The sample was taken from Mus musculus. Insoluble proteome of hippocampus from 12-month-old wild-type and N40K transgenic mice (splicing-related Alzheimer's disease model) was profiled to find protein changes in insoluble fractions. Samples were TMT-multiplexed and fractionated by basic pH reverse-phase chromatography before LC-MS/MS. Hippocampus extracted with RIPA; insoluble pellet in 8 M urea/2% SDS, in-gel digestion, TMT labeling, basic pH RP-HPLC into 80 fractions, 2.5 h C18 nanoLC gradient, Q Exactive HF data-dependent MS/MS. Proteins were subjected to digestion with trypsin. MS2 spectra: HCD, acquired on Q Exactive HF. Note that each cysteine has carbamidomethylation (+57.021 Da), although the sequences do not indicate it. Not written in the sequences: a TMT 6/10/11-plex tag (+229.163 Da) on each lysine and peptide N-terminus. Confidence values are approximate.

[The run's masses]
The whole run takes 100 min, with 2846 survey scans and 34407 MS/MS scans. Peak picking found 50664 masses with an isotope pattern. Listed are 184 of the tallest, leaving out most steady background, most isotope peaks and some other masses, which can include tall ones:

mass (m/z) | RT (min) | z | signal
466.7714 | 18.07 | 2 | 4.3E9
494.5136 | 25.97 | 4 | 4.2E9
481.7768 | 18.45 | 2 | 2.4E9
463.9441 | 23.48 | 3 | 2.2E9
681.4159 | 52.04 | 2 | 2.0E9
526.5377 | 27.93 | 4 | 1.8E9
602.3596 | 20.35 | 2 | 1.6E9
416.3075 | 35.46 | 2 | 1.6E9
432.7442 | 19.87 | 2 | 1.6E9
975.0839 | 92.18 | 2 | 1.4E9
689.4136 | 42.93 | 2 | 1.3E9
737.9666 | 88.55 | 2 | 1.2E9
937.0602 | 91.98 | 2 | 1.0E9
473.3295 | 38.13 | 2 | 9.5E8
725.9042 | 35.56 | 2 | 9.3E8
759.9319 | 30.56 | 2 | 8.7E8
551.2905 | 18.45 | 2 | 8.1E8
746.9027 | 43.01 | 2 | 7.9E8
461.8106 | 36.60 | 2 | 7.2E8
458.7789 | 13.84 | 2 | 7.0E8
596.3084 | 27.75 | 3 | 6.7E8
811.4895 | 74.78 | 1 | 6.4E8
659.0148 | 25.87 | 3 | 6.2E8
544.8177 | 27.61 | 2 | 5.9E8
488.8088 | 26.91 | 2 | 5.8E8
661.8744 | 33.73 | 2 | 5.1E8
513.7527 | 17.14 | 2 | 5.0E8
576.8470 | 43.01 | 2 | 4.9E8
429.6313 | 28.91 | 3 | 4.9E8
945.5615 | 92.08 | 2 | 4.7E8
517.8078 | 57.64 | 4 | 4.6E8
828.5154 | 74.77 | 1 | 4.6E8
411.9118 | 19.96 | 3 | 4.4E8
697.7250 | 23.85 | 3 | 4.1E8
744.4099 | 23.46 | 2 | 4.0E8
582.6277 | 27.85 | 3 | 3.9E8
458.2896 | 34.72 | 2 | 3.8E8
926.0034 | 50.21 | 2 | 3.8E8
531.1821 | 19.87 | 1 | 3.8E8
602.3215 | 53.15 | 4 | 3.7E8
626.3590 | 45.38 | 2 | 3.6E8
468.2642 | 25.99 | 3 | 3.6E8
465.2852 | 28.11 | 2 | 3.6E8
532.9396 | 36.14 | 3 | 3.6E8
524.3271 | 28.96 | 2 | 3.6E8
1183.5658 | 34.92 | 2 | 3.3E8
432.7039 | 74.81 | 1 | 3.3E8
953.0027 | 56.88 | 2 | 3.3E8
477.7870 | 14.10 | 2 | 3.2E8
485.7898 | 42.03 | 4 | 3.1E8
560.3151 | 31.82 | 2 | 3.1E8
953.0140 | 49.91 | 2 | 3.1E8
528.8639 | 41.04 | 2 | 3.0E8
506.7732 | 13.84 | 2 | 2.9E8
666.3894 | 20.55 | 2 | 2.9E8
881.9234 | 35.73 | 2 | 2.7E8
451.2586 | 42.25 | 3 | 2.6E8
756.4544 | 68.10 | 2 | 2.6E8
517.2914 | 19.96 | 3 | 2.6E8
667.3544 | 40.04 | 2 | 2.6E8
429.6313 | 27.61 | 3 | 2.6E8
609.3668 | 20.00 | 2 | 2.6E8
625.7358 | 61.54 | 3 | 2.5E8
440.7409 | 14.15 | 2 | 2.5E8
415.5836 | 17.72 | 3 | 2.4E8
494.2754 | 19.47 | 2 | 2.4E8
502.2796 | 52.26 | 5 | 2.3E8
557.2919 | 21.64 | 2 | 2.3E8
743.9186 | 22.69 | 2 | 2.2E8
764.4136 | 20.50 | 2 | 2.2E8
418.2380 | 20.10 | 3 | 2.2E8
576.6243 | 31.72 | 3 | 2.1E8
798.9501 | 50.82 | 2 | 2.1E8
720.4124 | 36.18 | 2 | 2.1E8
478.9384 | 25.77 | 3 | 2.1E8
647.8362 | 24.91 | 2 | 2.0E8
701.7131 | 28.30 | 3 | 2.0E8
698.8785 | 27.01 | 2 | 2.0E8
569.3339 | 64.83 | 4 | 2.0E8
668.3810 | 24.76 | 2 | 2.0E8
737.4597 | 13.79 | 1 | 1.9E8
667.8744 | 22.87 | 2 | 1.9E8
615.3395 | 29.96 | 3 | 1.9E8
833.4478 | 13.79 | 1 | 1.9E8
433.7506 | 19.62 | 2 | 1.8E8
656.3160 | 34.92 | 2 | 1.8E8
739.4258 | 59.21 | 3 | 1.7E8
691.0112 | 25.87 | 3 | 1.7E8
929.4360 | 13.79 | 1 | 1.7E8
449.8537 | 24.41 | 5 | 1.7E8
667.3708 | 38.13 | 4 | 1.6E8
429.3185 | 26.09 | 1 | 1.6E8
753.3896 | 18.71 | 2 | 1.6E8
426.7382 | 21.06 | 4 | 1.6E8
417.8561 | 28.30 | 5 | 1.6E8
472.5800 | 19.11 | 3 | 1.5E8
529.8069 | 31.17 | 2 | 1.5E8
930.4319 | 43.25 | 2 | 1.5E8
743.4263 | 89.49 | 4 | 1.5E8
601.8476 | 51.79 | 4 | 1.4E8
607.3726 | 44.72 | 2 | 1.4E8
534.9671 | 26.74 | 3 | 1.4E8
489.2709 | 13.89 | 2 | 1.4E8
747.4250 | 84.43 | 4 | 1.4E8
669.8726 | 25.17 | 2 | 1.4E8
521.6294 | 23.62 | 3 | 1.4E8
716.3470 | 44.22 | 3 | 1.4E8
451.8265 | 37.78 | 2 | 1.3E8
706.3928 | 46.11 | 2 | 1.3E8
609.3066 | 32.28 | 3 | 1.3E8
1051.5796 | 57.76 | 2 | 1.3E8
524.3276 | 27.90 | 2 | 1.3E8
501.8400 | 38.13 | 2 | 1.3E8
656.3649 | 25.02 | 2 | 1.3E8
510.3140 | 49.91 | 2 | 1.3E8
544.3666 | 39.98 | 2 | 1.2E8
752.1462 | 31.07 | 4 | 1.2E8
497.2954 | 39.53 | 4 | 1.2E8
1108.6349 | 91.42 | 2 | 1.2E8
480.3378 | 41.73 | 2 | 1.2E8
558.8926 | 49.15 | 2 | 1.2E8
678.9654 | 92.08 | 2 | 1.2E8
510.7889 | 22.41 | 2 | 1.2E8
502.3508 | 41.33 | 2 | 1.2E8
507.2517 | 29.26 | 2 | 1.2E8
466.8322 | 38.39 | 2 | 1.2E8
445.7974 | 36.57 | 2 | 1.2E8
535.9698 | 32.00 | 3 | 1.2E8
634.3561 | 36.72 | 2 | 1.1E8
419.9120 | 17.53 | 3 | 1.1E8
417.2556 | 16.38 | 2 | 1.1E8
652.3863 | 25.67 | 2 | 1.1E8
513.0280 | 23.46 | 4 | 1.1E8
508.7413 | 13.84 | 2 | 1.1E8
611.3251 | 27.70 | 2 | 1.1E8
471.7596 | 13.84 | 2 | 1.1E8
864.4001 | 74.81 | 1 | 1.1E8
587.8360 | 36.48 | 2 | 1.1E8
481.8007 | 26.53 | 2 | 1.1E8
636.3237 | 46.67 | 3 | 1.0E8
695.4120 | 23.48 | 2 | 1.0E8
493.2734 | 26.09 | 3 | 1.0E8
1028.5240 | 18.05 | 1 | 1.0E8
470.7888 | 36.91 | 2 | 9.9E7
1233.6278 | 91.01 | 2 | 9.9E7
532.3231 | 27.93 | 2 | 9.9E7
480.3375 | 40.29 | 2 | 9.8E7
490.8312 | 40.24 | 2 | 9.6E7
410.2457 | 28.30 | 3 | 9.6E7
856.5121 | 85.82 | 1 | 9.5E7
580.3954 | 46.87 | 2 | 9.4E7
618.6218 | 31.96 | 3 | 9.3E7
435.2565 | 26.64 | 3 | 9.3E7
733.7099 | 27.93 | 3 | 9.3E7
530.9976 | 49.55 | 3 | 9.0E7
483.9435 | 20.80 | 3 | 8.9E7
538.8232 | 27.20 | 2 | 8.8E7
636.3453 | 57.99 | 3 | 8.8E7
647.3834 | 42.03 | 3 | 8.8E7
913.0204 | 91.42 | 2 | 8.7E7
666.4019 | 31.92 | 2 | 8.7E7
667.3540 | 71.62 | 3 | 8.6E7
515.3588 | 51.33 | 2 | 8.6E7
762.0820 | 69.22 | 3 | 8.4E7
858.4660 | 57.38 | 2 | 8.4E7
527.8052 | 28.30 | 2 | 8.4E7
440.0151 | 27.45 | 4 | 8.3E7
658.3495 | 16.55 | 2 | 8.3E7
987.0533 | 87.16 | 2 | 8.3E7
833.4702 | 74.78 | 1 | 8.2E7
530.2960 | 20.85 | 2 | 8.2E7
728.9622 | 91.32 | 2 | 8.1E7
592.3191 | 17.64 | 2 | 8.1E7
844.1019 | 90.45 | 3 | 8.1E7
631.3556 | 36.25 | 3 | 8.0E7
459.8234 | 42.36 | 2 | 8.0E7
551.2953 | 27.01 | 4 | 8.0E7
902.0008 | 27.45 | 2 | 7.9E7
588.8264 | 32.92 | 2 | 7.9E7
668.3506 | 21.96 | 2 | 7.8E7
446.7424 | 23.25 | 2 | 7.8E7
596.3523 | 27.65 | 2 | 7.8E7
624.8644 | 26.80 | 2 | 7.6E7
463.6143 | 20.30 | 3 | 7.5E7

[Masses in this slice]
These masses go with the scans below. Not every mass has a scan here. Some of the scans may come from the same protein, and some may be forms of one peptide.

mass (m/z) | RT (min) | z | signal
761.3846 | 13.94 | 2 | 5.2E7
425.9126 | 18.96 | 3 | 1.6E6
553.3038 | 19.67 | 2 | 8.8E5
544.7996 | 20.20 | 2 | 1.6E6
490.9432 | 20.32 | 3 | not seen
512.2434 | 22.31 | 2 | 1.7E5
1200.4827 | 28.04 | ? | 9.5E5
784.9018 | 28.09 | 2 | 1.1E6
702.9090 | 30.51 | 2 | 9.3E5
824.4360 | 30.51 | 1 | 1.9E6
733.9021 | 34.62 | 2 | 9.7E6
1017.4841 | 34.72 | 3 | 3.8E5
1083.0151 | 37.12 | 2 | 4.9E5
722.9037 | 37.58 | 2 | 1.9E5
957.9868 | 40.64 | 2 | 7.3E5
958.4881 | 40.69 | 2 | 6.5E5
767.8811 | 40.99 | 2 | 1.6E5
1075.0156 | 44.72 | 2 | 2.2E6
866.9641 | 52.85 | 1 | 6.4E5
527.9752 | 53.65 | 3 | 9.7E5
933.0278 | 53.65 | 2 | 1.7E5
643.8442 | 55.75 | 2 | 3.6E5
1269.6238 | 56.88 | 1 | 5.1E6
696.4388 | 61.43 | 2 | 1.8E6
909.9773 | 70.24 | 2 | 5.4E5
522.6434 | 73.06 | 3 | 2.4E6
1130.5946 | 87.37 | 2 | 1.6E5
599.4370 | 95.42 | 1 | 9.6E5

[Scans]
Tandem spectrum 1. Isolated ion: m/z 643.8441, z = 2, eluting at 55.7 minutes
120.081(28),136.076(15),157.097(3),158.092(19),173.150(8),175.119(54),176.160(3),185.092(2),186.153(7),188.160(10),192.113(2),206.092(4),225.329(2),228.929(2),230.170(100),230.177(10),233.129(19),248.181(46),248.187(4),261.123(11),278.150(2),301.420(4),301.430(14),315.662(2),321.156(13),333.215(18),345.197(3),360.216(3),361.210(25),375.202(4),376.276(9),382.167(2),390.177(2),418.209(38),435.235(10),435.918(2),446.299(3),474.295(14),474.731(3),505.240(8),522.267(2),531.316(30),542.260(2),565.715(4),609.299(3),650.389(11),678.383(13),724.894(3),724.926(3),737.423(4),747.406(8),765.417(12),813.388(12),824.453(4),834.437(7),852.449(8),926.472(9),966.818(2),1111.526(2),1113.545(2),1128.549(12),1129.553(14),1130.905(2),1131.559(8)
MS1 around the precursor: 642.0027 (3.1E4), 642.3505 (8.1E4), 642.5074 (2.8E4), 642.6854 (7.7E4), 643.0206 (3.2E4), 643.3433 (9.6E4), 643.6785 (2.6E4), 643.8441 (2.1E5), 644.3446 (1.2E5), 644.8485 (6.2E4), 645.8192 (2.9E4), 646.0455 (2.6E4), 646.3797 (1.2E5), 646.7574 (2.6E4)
Plausible peptides:
1) MLGFSSPYR	confident, 99%
Protein: Transmembrane protein 229A (Tmem229a, B9EJI9)
Assigned peaks:
230.17 → intact tag
175.12 → y1
418.21 → y3-NH3
531.32 → b3
120.08 → imm. F
361.21 → b1
233.13 → internal-PY-CO
158.09 → y1-NH3
333.22 → a1
136.08 → imm. Y
474.30 → b2
321.16 → y2-NH3
678.38 → b4
765.42 → b5
813.39 → y7
650.39 → a4
261.12 → internal-PY
435.24 → y3
926.47 → y8
747.41 → b5-H2O
852.45 → b6
505.24 → y4-NH3
834.44 → b6-H2O
824.45 → a6
737.42 → a5
609.30 → y5
157.10 → internal-SP-CO
446.30 → a2
185.09 → internal-SP
522.27 → y4

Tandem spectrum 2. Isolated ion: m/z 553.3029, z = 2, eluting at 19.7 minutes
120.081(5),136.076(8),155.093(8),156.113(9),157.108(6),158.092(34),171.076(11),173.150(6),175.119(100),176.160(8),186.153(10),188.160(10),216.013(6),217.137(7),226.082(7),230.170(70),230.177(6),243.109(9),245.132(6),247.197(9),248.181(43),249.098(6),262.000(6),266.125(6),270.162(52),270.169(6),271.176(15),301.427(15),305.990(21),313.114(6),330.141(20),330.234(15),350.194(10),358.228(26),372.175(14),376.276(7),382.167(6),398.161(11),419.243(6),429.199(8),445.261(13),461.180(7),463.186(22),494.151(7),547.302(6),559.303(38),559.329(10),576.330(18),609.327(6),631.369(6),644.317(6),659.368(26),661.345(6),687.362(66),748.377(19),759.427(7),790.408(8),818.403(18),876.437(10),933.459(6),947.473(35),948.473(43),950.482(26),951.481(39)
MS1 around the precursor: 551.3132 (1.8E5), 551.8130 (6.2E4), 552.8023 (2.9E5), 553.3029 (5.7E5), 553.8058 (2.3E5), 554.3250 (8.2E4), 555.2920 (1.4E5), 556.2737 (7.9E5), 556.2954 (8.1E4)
Plausible peptides:
1) QSNQMLR	confident, 99%
Protein: NF-kappa-B essential modulator (Ikbkg, O88522)
Assigned peaks:
175.12 → y1
230.17 → intact tag
687.36 → b4
559.30 → b3
158.09 → y1-NH3
659.37 → a4
358.23 → b1
330.14 → internal-SNQ
748.38 → y6
818.40 → b5
271.18 → y2-NH3
330.23 → a1
445.26 → b2
790.41 → a5
461.18 → internal-SNQM
547.30 → y4
419.24 → y3
157.11 → y1-H2O
644.32 → y5-NH3
661.35 → y5

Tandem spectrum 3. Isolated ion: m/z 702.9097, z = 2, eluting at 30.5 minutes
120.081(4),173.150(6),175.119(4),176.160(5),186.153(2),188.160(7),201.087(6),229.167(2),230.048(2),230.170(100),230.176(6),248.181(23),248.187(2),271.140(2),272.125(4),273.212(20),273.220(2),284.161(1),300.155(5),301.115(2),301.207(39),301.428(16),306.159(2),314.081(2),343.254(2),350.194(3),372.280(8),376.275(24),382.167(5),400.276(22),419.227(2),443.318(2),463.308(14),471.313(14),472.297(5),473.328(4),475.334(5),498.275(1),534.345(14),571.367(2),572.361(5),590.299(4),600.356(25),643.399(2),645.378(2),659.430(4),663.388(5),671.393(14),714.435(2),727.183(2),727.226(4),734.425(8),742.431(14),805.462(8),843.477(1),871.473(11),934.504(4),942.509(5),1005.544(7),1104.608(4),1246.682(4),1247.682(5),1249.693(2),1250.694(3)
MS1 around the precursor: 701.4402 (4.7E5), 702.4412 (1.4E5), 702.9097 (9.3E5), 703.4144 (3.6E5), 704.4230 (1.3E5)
Plausible peptides:
1) AVAEAAEASK	confident, 99%
Protein: Cytoplasmic 60S subunit biogenesis factor ZNF622 (Znf622, Q91VY9)
Assigned peaks:
230.17 → intact tag
301.21 → b1
600.36 → b4
376.28 → y1
400.28 → b2
273.21 → a1
534.35 → y3
471.31 → b3
671.39 → b5
742.43 → b6
463.31 → y2
871.47 → b7
372.28 → a2
734.43 → y5
805.46 → y6
1005.54 → y8
201.09 → internal-AE
300.16 → internal-VAE
663.39 → y4
572.36 → a4
942.51 → b8
272.13 → internal-AEA
1104.61 → y9
934.50 → y7
645.38 → y4-H2O
443.32 → a3
714.44 → a6
643.40 → a5
843.48 → a7

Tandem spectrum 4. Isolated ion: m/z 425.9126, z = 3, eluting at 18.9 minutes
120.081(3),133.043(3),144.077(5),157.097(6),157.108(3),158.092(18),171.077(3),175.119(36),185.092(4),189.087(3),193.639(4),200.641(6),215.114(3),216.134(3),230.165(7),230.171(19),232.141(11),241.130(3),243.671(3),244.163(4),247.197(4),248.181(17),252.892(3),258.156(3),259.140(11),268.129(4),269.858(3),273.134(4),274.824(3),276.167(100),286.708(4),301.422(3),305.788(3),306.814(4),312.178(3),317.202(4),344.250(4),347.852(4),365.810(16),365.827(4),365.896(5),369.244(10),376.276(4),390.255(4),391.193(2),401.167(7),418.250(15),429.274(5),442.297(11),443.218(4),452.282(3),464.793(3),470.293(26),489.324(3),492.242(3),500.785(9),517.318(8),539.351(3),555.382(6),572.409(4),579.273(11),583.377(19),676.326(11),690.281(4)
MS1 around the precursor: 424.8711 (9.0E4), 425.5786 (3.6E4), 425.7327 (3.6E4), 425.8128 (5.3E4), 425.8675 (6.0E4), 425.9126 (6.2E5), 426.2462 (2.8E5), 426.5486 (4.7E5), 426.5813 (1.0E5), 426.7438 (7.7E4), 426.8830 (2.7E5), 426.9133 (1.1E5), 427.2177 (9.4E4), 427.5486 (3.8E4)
Plausible peptides:
1) RTLPSTDTR	confident, 99%
Protein: Oxysterol-binding protein (Osbpl7, A2A716)
Assigned peaks:
276.17 → y2
175.12 → y1
470.29 → b2-NH3
583.38 → b3-NH3
230.17 → intact tag
158.09 → y1-NH3
579.27 → y5
259.14 → y2-NH3
676.33 → y6
500.79 → b7++
401.17 → internal-PSTD
157.10 → internal-PS-CO
193.64 → b1++
244.16 → b2++
185.09 → internal-PS
572.41 → a3
492.24 → y4
171.08 → internal-ST-H2O
258.16 → y2-H2O
189.09 → internal-ST
157.11 → y1-H2O
391.19 → y3

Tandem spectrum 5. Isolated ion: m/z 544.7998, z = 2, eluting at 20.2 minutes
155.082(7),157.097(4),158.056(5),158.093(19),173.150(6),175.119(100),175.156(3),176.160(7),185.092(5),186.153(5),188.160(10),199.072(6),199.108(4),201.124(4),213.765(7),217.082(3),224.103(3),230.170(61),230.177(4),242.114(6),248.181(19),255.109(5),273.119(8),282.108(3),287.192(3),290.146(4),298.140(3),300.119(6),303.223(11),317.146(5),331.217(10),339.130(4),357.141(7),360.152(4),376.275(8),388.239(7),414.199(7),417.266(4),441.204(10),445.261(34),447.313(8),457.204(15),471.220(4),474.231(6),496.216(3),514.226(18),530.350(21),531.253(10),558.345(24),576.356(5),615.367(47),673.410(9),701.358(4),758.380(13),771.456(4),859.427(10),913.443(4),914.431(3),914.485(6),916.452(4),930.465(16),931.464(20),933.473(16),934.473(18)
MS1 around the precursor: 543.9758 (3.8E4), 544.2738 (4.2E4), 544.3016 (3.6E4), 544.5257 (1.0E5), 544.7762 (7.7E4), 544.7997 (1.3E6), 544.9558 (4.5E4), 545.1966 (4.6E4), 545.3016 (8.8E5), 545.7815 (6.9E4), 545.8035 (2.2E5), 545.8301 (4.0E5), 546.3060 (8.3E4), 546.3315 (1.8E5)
Plausible peptides:
1) TGGLGPSDR	confident, 99%
Protein: Breast cancer anti-estrogen resistance protein 1 (Bcar1, Q61140)
Assigned peaks:
175.12 → y1
230.17 → intact tag
615.37 → b5
445.26 → b3
558.35 → b4
530.35 → a4
158.09 → y1-NH3
514.23 → y5-NH3
457.20 → y4-NH3
758.38 → y8
303.22 → a1
531.25 → y5
331.22 → b1
273.12 → y2-NH3
155.08 → internal-GP
388.24 → b2
357.14 → internal-GPSD
300.12 → internal-PSD
474.23 → y4
914.49 → b8
242.11 → internal-GPS
185.09 → internal-PS
417.27 → a3
290.15 → y2
360.15 → y3-NH3
157.10 → internal-PS-CO
701.36 → y7
224.10 → internal-GPS-H2O
282.11 → internal-PSD-H2O

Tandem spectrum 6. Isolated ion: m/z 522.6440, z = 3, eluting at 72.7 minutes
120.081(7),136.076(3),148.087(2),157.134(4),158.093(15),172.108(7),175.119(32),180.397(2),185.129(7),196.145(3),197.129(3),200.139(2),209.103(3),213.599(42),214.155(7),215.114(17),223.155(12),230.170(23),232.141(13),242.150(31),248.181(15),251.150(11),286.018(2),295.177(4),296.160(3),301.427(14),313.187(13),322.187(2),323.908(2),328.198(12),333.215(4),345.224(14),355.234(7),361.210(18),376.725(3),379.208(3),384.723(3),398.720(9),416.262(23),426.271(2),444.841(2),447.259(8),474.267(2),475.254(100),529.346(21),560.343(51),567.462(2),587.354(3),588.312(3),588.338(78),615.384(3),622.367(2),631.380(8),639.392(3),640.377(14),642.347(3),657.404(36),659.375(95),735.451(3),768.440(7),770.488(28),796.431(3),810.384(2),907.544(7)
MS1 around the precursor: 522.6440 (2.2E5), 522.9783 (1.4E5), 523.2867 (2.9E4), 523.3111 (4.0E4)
Plausible peptides:
1) MNIAHLQLALGR	confident, 99%
Protein: G-protein-signaling modulator 1 (Gpsm1, Q6IR34)
Assigned peaks:
475.25 → b2
659.38 → b4
588.34 → b3
560.34 → a3
657.40 → y6
175.12 → y1
242.15 → internal-LQ
770.49 → y7
416.26 → y4
230.17 → intact tag
529.35 → y5
361.21 → b1
215.11 → y2-NH3
158.09 → y1-NH3
345.22 → y3
640.38 → y6-NH3
232.14 → y2
313.19 → internal-QLA
328.20 → y3-NH3
223.16 → internal-HL-CO
251.15 → internal-HL
398.72 → b5++
447.26 → a2
631.38 → a4
185.13 → internal-IA
355.23 → internal-LQL
907.54 → y8
214.16 → internal-LQ-CO
768.44 → a5
157.13 → internal-IA-CO
333.22 → a1
209.10 → internal-AH
796.43 → b5
379.21 → internal-HLQ
642.35 → b4-NH3
426.27 → internal-LQLA
322.19 → internal-IAH

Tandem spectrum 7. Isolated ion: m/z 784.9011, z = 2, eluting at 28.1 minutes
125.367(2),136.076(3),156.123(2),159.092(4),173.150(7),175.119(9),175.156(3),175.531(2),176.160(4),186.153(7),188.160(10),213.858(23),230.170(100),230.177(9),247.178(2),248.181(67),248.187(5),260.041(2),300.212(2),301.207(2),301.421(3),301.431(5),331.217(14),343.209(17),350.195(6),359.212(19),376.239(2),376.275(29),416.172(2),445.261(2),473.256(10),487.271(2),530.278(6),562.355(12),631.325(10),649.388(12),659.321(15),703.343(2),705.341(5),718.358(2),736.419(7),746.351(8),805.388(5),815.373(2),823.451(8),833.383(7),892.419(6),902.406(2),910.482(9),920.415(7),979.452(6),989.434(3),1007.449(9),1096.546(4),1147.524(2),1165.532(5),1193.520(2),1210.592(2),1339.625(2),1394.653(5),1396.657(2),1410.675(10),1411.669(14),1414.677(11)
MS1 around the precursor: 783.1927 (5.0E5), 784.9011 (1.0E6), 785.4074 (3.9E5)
Plausible peptides:
1) ENGESSSSWK	confident, 99%
Protein: Calcium/calmodulin-dependent protein kinase type 1D (Camk1d, Q8BW96)
Assigned peaks:
230.17 → intact tag
376.28 → y1
359.21 → b1
659.32 → b4
331.22 → a1
562.36 → y2
649.39 → y3
473.26 → b2
631.33 → a4
1007.45 → b8
910.48 → y6
746.35 → b5
823.45 → y5
833.38 → b6
920.42 → b7
736.42 → y4
979.45 → a8
892.42 → a7
530.28 → b3
1165.53 → a9
805.39 → a6
1096.55 → y8
159.09 → imm. W
989.43 → b8-H2O
1210.59 → y9
718.36 → a5
445.26 → a2
902.41 → b7-H2O
815.37 → b6-H2O
1193.52 → b9

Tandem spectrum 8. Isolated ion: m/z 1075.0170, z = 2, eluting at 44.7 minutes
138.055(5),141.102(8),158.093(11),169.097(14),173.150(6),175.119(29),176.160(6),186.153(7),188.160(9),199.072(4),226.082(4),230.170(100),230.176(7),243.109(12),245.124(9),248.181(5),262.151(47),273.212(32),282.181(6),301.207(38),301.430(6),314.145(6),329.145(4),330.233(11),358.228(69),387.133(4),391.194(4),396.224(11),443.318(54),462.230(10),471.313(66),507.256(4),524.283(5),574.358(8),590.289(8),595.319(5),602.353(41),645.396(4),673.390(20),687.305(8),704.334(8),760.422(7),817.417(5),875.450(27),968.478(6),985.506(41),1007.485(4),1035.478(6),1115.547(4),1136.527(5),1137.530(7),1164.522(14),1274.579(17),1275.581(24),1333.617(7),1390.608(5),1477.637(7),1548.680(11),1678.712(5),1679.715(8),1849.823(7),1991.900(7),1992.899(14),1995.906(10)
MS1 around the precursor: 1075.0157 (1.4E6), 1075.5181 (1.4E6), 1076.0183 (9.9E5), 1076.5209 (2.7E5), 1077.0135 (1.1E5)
Plausible peptides:
1) AGIMASDCEPALNQAESR	confident, 99%
Protein: Neurochondrin (Ncdn, Q9Z0E0)
Assigned peaks:
230.17 → intact tag
358.23 → b2
471.31 → b3
443.32 → a3
262.15 → y2
985.51 → y9
602.35 → b4
301.21 → b1
273.21 → a1
175.12 → y1
875.45 → b7
1275.58 → y11 isotope
673.39 → b5
1274.58 → y11
1164.52 → b9
169.10 → internal-PA
243.11 → internal-NQ
396.22 → internal-PALN
158.09 → y1-NH3
330.23 → a2
462.23 → y4
245.12 → y2-NH3
1679.72 → y15 isotope
687.31 → y6-NH3
574.36 → a4
704.33 → y6
141.10 → internal-PA-CO
590.29 → y5
760.42 → b6
282.18 → internal-PAL
314.15 → internal-NQA
1035.48 → b8
968.48 → y9-NH3
524.28 → internal-PALNQ
817.42 → y7
595.32 → internal-PALNQA
1136.53 → a9
1678.71 → y15
645.40 → a5
387.13 → internal-CEP
1007.49 → a8
391.19 → y3
329.15 → internal-QAE

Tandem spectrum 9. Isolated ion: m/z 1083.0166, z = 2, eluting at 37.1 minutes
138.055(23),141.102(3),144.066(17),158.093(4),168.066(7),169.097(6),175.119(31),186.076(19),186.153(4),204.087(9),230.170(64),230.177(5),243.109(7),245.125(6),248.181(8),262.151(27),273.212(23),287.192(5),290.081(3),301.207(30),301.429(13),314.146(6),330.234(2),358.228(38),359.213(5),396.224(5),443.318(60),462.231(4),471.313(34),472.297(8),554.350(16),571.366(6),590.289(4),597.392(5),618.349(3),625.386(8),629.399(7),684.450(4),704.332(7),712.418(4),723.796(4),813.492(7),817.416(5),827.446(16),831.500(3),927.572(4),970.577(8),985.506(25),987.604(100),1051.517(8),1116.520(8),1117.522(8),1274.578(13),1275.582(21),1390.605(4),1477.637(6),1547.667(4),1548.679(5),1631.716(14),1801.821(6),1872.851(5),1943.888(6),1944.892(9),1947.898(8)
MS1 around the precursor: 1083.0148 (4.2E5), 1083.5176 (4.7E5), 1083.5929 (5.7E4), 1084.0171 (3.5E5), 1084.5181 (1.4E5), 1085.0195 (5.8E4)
Against scan 8, the neutral mass is about 16.00 Da heavier. The peaks in common include that scan's y1, y2, y4, y5, y6, y7, y9 and y11. Moved by the same mass: scan 8's b4 to 618.35.
Plausible peptides:
1) AGIM[+15.9949]ASDCEPALNQAESR	confident, 99%
Protein: Neurochondrin (Ncdn, Q9Z0E0)
Assigned peaks:
230.17 → intact tag
443.32 → a3
358.23 → b2
471.31 → b3
175.12 → y1
301.21 → b1
262.15 → y2
985.51 → y9
273.21 → a1
554.35 → b4-CH4SO
827.45 → b7-CH4SO
1274.58 → y11
1117.52 → b9-CH4SO isotope
625.39 → b5-CH4SO
1116.52 → b9-CH4SO
704.33 → y6
245.13 → y2-NH3
314.15 → internal-NQA
1548.68 → y14 isotope
817.42 → y7
396.22 → internal-PALN
712.42 → b6-CH4SO
462.23 → y4
158.09 → y1-NH3
590.29 → y5
1547.67 → y14
618.35 → b4
330.23 → a2

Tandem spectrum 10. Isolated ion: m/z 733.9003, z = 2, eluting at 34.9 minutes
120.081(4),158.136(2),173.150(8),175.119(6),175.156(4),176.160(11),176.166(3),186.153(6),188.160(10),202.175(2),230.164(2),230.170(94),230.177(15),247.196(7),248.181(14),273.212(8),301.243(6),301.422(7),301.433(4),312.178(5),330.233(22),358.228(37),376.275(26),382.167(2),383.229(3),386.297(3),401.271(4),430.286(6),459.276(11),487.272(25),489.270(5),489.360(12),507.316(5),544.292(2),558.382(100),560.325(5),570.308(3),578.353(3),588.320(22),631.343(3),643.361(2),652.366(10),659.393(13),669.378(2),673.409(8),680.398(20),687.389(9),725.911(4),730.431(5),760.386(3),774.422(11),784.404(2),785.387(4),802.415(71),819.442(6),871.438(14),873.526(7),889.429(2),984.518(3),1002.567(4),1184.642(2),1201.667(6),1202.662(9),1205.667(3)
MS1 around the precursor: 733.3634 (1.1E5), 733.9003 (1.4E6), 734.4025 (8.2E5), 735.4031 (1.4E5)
Plausible peptides:
1) QMAAEEAMK	probable, 90%
Protein: Double-stranded RNA-specific adenosine deaminase (Adar, Q99MU3)
Assigned peaks:
230.17 → intact tag
358.23 → b1
376.28 → y1
330.23 → a1
507.32 → y2
489.27 → b2
760.39 → b5
631.34 → b4
578.35 → y3
889.43 → b6

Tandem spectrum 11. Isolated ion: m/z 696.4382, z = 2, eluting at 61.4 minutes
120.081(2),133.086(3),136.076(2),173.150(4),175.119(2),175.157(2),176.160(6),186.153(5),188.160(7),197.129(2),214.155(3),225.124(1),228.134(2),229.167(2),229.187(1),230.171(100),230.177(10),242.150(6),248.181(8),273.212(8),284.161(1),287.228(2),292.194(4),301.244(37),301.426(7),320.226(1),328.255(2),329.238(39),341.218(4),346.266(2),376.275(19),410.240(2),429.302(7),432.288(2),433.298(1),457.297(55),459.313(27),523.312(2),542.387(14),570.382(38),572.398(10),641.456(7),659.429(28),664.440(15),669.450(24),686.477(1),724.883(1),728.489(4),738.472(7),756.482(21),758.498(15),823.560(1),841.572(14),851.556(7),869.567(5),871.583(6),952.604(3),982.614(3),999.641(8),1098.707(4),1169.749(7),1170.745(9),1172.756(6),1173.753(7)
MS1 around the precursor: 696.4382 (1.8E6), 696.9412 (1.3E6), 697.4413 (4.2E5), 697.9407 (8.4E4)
Plausible peptides:
1) VQLVSIM[+15.9949]K	confident, 99%
Protein: Neurochondrin (Ncdn, Q9Z0E0)
Assigned peaks:
230.17 → intact tag
457.30 → b2
329.24 → b1
570.38 → b3
301.24 → a1
659.43 → y4-CH4SO
459.31 → y2-CH4SO
669.45 → b4
756.48 → b5
376.28 → y1
664.44 → parent-CH4SO++
758.50 → y5-CH4SO
542.39 → a3
841.57 → a6
572.40 → y3-CH4SO
999.64 → y7-CH4SO
851.56 → b6-H2O
738.47 → b5-H2O
641.46 → a4
429.30 → a2
871.58 → y6-CH4SO
242.15 → internal-QL
869.57 → b6
728.49 → a5
341.22 → internal-QLV
214.16 → internal-QL-CO
952.60 → b7-CH4SO
523.31 → y2

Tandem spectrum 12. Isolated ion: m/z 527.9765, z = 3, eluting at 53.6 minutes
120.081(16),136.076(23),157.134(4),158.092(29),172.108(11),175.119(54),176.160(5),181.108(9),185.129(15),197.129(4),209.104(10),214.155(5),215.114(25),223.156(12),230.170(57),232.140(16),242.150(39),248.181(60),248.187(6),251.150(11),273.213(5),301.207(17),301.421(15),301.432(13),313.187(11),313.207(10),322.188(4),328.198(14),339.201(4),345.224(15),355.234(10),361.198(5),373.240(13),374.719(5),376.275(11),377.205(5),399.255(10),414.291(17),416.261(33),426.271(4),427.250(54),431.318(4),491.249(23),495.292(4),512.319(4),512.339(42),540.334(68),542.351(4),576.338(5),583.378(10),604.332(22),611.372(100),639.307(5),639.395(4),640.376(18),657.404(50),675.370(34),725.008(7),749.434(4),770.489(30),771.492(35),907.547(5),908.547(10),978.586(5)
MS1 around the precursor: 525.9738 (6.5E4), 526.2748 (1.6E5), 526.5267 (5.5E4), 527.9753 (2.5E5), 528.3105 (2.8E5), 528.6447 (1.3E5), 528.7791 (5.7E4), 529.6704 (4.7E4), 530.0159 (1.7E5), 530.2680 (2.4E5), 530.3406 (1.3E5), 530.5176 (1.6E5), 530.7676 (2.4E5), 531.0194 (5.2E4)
Against scan 6, this peptide measures about 16.00 Da heavier. Recurring here: scan 6's y1, y2, y3, y4, y6, y7 and y8. Moved by the same mass: that scan's b1 to 377.21, b2 to 491.25, b3 to 604.33, b4 to 675.37.
Plausible peptides:
1) M[+15.9949]NIAHLQLALGR	confident, 99%
Protein: G-protein-signaling modulator 1 (Gpsm1, Q6IR34)
Assigned peaks:
611.37 → b4-CH4SO
540.33 → b3-CH4SO
230.17 → intact tag
427.25 → b2-CH4SO
175.12 → y1
657.40 → y6
242.15 → internal-ALG
675.37 → b4
416.26 → y4
770.49 → y7
158.09 → y1-NH3
215.11 → y2-NH3
491.25 → b2
604.33 → b3
640.38 → y6-NH3
232.14 → y2
345.22 → y3
328.20 → y3-NH3
313.19 → internal-QLA
355.23 → internal-LQL
907.55 → y8
978.59 → y9
377.21 → b1
576.34 → a3
322.19 → internal-IAH
512.32 → y5-NH3
426.27 → internal-LQLA

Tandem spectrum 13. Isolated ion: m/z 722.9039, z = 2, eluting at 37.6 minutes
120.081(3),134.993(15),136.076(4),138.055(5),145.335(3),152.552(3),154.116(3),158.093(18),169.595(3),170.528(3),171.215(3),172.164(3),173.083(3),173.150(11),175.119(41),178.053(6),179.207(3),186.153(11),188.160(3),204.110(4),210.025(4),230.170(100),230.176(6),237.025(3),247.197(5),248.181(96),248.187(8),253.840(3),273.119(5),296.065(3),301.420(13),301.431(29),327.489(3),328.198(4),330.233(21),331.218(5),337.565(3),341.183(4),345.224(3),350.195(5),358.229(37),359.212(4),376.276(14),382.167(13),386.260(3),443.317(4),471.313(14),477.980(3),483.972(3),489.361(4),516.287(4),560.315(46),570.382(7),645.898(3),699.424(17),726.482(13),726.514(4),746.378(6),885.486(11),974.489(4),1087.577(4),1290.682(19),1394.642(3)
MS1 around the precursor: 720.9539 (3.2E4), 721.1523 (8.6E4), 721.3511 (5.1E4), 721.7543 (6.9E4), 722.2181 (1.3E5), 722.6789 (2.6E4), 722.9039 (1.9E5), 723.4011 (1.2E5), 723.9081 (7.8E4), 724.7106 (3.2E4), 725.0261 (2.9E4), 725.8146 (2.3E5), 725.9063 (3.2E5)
Plausible peptides:
1) QLVEADTNGLR	confident, 99%
Protein: Keratin, type I cuticular Ha2 (Krt32, Q62168) (or a close relative), a common contaminant
Assigned peaks:
230.17 → intact tag
560.32 → y5
175.12 → y1
358.23 → b1
330.23 → a1
158.09 → y1-NH3
699.42 → b4
471.31 → b2
885.49 → b6
570.38 → b3
746.38 → y7
273.12 → internal-TNG
443.32 → a2
974.49 → y9
328.20 → y3-NH3
1087.58 → y10
345.22 → y3

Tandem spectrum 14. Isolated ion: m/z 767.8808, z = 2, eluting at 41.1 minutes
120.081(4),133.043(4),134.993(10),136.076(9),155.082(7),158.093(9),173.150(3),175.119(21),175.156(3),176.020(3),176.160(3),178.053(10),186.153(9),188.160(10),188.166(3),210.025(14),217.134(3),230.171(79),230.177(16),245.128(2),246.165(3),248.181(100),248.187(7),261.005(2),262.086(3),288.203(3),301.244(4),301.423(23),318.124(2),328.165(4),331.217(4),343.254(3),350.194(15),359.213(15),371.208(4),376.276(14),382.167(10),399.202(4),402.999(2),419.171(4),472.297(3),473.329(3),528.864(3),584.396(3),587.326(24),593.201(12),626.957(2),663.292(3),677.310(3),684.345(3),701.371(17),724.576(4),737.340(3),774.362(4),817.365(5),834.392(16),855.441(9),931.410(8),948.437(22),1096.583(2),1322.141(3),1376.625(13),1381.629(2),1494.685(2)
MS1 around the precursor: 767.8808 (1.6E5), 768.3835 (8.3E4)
Plausible peptides:
1) ELDNPGPFTCR	confident, 99%
Protein: Alpha-1B-glycoprotein (A1bg, Q19LI2)
Assigned peaks:
230.17 → intact tag
587.33 → b3
948.44 → y8
175.12 → y1
701.37 → b4
834.39 → y7
359.21 → b1
855.44 → b6
158.09 → y1-NH3
931.41 → y8-NH3
817.37 → y7-NH3
419.17 → y3-NH3
331.22 → a1
133.04 → imm. C(cam)
120.08 → imm. F
399.20 → internal-PGPF
472.30 → b2
737.34 → y6
684.35 → b4-NH3
663.29 → y5-NH3
318.12 → y2-NH3

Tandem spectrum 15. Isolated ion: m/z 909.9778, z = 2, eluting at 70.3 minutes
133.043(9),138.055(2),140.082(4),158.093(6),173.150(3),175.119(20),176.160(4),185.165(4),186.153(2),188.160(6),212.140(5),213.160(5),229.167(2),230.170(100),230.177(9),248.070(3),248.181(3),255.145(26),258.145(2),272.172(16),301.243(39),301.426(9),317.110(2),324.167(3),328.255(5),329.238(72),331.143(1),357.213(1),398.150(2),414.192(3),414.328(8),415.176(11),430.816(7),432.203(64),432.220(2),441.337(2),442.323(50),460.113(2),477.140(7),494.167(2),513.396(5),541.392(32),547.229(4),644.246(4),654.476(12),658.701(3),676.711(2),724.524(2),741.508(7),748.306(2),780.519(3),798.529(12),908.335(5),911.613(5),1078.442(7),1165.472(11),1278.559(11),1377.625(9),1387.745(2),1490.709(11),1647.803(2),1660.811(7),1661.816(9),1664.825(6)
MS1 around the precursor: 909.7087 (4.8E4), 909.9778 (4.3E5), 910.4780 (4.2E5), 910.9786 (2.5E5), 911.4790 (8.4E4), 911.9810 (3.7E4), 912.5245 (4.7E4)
Plausible peptides:
1) VIVLSGLCSNDCPR	confident, 99%
Protein: T-cell immunomodulatory protein (Itfg1, Q99KW9)
Assigned peaks:
230.17 → intact tag
329.24 → b1
432.20 → y3
442.32 → b2
301.24 → a1
541.39 → b3
255.15 → y2-NH3
175.12 → y1
272.17 → y2
654.48 → b4
798.53 → b6
1165.47 → y10
415.18 → y3-NH3
1490.71 → y13
1278.56 → y11
1377.63 → y12
133.04 → imm. C(cam)
414.33 → a2
477.14 → internal-CSND
741.51 → b5
1078.44 → y9
158.09 → y1-NH3
911.61 → b7
908.34 → y7
513.40 → a3
213.16 → internal-IV
185.17 → internal-IV-CO
547.23 → y4
644.25 → y5-NH3
414.19 → y3-H2O
780.52 → b6-H2O
248.07 → internal-CS
258.15 → internal-LSG
1387.75 → b11
317.11 → internal-SND
748.31 → y6
357.21 → internal-VLSG
331.14 → internal-GLC

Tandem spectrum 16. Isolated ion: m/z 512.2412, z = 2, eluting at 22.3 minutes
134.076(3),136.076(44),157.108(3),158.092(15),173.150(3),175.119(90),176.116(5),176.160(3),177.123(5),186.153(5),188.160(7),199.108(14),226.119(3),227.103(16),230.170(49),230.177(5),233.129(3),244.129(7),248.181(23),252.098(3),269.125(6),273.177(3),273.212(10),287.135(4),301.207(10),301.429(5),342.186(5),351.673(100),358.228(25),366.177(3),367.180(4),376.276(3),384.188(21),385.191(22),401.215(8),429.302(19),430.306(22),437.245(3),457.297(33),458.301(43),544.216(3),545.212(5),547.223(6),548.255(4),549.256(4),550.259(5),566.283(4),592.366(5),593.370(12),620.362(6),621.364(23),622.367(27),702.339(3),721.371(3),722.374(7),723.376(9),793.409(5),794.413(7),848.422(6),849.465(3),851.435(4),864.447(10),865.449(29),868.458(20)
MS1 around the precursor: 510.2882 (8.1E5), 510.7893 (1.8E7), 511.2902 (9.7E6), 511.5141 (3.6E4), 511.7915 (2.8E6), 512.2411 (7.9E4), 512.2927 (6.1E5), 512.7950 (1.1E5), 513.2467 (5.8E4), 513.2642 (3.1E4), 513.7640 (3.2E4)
Plausible peptides: unknown

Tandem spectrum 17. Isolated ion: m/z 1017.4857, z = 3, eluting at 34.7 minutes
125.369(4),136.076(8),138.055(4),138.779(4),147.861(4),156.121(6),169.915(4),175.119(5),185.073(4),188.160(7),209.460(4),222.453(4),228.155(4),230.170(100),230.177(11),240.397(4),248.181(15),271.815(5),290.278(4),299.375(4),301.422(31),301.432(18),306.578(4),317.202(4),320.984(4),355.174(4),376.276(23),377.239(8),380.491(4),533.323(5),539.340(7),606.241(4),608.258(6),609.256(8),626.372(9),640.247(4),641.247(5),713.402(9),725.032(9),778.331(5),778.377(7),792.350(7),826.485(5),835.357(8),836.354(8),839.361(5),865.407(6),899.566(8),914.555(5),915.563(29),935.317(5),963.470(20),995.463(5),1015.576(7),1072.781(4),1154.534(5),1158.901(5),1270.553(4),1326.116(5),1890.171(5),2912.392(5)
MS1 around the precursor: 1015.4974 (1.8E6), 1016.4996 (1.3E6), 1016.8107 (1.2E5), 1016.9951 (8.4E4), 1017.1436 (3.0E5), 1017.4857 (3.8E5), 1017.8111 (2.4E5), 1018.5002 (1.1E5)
Plausible peptides:
1) SSGSTESYCSGTDRDTNSTLSSYK isolated at M+2	probable, 85%
2) anything else	unlikely, 15%
Protein: Pecanex-like protein 1 (Pcnx1, Q9QYC1)
Assigned peaks:
230.17 → intact tag
376.28 → y1
713.40 → y4
626.37 → y3
136.08 → imm. Y
778.38 → b6
539.34 → y2
865.41 → b7
826.49 → y5
317.20 → b1

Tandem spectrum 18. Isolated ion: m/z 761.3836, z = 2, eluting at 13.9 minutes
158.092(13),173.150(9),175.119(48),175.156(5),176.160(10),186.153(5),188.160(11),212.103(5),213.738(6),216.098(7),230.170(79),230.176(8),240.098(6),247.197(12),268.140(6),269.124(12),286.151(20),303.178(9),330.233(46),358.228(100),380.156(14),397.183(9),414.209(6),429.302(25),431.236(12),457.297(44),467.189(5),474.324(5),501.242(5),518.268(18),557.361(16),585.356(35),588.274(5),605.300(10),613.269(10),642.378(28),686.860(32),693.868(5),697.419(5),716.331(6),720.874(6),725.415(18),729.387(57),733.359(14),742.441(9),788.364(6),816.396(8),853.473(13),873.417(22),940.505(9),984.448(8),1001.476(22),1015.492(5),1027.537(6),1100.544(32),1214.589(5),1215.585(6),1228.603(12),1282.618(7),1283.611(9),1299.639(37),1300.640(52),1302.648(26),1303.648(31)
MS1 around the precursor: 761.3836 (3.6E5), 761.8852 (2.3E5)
Plausible peptides:
1) QVQGM[+15.9949]QSSQQR	confident, 99%
Protein: V-type proton ATPase subunit G 2 (Atp6v1g2, Q9WTT4)
Assigned peaks:
358.23 → b1
230.17 → intact tag
729.39 → parent-CH4SO++
175.12 → y1
330.23 → a1
457.30 → b2
585.36 → b3
1100.54 → y10-CH4SO
642.38 → b4
429.30 → a2
873.42 → y8-CH4SO
1001.48 → y9-CH4SO
286.15 → y2-NH3
518.27 → y4
725.42 → b5-CH4SO
557.36 → a3
733.36 → y6
853.47 → b6-CH4SO
158.09 → y1-NH3
431.24 → y3
605.30 → y5
940.51 → b7-CH4SO
303.18 → y2
816.40 → y7-CH4SO
216.10 → internal-QS
716.33 → y6-NH3
414.21 → y3-NH3
1027.54 → b8-CH4SO
501.24 → y4-NH3
588.27 → y5-NH3

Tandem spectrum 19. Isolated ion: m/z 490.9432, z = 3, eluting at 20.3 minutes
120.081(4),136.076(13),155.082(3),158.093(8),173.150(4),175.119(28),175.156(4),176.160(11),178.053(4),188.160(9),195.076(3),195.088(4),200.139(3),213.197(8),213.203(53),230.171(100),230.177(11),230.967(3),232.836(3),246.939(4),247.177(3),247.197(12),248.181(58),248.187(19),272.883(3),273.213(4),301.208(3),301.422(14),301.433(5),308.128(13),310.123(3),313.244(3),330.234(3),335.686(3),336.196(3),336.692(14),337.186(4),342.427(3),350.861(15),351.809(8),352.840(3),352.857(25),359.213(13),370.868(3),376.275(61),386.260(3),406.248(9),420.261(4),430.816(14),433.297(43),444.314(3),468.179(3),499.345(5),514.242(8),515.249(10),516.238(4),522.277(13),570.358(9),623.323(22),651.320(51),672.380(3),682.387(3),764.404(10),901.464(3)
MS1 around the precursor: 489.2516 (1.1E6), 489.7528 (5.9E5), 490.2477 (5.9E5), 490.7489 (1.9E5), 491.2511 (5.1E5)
Plausible peptides:
1) EYEIHHGK	confident, 99%
Protein: DnaJ homolog subfamily C member 10 (Dnajc10, Q9DC23)
Assigned peaks:
230.17 → intact tag
376.28 → y1
651.32 → b3
433.30 → y2
623.32 → a3
522.28 → b2
359.21 → b1
136.08 → imm. Y
764.40 → b4
570.36 → y3
901.46 → b5

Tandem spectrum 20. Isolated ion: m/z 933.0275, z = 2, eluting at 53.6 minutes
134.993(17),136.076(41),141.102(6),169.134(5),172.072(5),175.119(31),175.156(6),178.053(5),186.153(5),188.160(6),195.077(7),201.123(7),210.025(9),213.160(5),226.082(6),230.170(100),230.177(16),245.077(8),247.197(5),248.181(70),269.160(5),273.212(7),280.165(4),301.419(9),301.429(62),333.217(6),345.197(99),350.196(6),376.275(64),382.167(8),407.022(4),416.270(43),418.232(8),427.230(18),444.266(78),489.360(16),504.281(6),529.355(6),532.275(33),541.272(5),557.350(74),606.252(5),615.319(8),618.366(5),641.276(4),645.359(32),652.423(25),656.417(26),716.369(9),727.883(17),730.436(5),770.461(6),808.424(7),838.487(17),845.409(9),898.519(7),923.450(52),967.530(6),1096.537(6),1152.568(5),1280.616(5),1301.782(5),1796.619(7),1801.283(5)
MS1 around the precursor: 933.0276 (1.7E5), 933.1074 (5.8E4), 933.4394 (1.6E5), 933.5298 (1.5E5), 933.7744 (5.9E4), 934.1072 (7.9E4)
Plausible peptides:
1) DVIVNQEGEYIK	confident, 99%
Protein: Isoform 2 of Echinoderm microtubule-associated protein-like 4 (Eml4, Q3UMY5-2)
Assigned peaks:
230.17 → intact tag
345.20 → b1
444.27 → b2
557.35 → b3
376.28 → y1
416.27 → a2
136.08 → imm. Y
656.42 → b4
652.42 → y3
838.49 → y5
489.36 → y2
898.52 → b6
770.46 → b5
967.53 → y6
529.36 → a3
213.16 → internal-VI

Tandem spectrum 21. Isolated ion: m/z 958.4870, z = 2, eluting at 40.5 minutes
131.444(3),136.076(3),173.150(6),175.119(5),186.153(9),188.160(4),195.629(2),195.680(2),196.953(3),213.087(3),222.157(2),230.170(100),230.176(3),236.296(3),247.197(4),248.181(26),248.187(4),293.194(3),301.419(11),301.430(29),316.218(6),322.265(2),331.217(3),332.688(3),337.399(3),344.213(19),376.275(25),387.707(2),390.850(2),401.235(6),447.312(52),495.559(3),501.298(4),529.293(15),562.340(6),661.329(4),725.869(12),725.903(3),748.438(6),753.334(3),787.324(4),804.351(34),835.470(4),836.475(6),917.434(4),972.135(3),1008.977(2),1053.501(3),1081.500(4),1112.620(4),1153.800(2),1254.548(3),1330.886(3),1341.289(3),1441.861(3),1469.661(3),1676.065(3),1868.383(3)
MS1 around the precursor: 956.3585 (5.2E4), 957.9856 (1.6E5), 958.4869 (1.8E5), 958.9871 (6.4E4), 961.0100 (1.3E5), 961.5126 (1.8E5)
Plausible peptides:
1) NGQCDLYSSVDAK isolated at M+1	confident, 99%
Protein: Glutamate receptor ionotropic, delta-2 (Grid2, Q61625)
Assigned peaks:
230.17 → intact tag
447.31 → y2
804.35 → b5
376.28 → y1
344.21 → b1
529.29 → b3
401.24 → b2
316.22 → a1
836.48 → y6 isotope
748.44 → y5
562.34 → y3
917.43 → b6
835.47 → y6
501.30 → a3
787.32 → b5-NH3
136.08 → imm. Y

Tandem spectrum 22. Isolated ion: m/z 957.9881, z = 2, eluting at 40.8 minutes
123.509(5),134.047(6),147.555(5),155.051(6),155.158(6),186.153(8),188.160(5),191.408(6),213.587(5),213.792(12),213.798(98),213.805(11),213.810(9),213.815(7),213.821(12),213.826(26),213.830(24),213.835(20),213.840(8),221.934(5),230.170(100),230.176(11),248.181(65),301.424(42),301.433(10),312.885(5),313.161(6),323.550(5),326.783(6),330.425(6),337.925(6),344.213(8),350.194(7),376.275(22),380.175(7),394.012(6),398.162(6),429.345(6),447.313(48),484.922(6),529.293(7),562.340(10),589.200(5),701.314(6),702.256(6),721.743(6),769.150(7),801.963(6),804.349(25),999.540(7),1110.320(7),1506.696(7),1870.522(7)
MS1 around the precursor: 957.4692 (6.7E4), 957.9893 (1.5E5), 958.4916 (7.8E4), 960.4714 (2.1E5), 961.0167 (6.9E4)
Plausible peptides:
1) NGQCDLYSSVDAK	confident, 99%
Protein: Glutamate receptor ionotropic, delta-2 (Grid2, Q61625)
Assigned peaks:
230.17 → intact tag
447.31 → y2
804.35 → b5
376.28 → y1
562.34 → y3
344.21 → b1
529.29 → b3

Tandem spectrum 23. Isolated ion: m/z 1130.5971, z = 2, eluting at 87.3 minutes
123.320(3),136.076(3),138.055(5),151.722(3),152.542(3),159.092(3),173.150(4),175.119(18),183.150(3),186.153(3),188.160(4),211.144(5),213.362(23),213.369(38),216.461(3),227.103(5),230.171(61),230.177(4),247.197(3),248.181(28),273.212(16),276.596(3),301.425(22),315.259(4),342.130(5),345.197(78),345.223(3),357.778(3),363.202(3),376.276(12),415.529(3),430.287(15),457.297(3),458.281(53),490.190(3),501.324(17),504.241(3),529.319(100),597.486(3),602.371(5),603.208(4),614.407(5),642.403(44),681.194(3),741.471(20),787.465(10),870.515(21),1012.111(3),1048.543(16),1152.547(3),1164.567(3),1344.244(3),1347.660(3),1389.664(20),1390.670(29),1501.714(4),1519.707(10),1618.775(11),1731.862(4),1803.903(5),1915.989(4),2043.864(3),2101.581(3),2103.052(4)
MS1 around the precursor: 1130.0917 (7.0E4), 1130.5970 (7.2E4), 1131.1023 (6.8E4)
Plausible peptides:
1) DLAIVEPEDCTPLSTITR isolated at M+1	confident, 99%
Protein: Metal transporter CNNM3 (Cnnm3, Q32NY4)
Assigned peaks:
529.32 → b3
345.20 → b1
230.17 → intact tag
458.28 → b2
642.40 → b4
1390.67 → y12 isotope
870.52 → b6
741.47 → b5
1389.66 → y12
175.12 → y1
501.32 → a3
1048.54 → y9
430.29 → a2
787.47 → y7
211.14 → internal-PL
614.41 → a4
342.13 → internal-PED
227.10 → internal-EP
603.21 → internal-PEDCT
183.15 → internal-PL-CO

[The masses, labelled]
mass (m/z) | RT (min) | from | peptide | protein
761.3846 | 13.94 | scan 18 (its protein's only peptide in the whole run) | QVQGM[+15.9949]QSSQQR | Atp6v1g2 (rests on one peptide)
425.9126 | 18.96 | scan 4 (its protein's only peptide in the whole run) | RTLPSTDTR | Osbpl7 (rests on one peptide)
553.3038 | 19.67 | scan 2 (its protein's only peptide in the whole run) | QSNQMLR | Ikbkg (rests on one peptide)
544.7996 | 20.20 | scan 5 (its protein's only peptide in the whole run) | TGGLGPSDR | Bcar1 (rests on one peptide)
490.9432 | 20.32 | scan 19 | EYEIHHGK | Dnajc10
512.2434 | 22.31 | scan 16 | unassigned | -
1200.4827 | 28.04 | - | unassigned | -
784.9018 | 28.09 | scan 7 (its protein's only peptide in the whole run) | ENGESSSSWK | Camk1d (rests on one peptide)
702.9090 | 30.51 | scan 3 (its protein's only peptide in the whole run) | AVAEAAEASK | Znf622 (rests on one peptide)
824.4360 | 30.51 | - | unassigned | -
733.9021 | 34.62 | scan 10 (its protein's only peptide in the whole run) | QMAAEEAMK | Adar (rests on one peptide)
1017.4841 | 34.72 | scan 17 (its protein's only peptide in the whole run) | SSGSTESYCSGTDRDTNSTLSSYK isolated at M+2 | Pcnx1 (rests on one peptide)
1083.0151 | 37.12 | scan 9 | AGIM[+15.9949]ASDCEPALNQAESR | Ncdn
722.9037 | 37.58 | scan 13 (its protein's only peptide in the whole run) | QLVEADTNGLR | Krt32 (or a close relative), a contaminant (rests on one peptide)
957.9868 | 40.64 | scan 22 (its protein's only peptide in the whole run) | NGQCDLYSSVDAK | Grid2 (rests on one peptide)
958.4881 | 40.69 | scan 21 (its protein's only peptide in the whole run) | NGQCDLYSSVDAK isolated at M+1 | Grid2 (rests on one peptide)
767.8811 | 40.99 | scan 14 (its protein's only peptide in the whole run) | ELDNPGPFTCR | A1bg (rests on one peptide)
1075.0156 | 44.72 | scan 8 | AGIMASDCEPALNQAESR | Ncdn
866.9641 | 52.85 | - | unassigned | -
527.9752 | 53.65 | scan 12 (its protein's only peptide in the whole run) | M[+15.9949]NIAHLQLALGR | Gpsm1 (rests on one peptide)
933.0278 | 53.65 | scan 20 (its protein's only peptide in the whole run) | DVIVNQEGEYIK | Eml4 (rests on one peptide)
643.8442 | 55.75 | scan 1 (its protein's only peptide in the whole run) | MLGFSSPYR | Tmem229a (rests on one peptide)
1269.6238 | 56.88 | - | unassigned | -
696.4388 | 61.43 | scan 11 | VQLVSIM[+15.9949]K | Ncdn
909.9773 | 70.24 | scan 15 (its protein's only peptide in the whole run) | VIVLSGLCSNDCPR | Itfg1 (rests on one peptide)
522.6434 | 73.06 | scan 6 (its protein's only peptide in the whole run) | MNIAHLQLALGR | Gpsm1 (rests on one peptide)
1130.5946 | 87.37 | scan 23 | DLAIVEPEDCTPLSTITR isolated at M+1 | Cnnm3
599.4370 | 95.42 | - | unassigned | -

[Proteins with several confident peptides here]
- Scans 8, 9 and 11: 2 peptides of Neurochondrin (Ncdn, Q9Z0E0). These scans cover residues 15-32 and 362-369 of its 729 residues.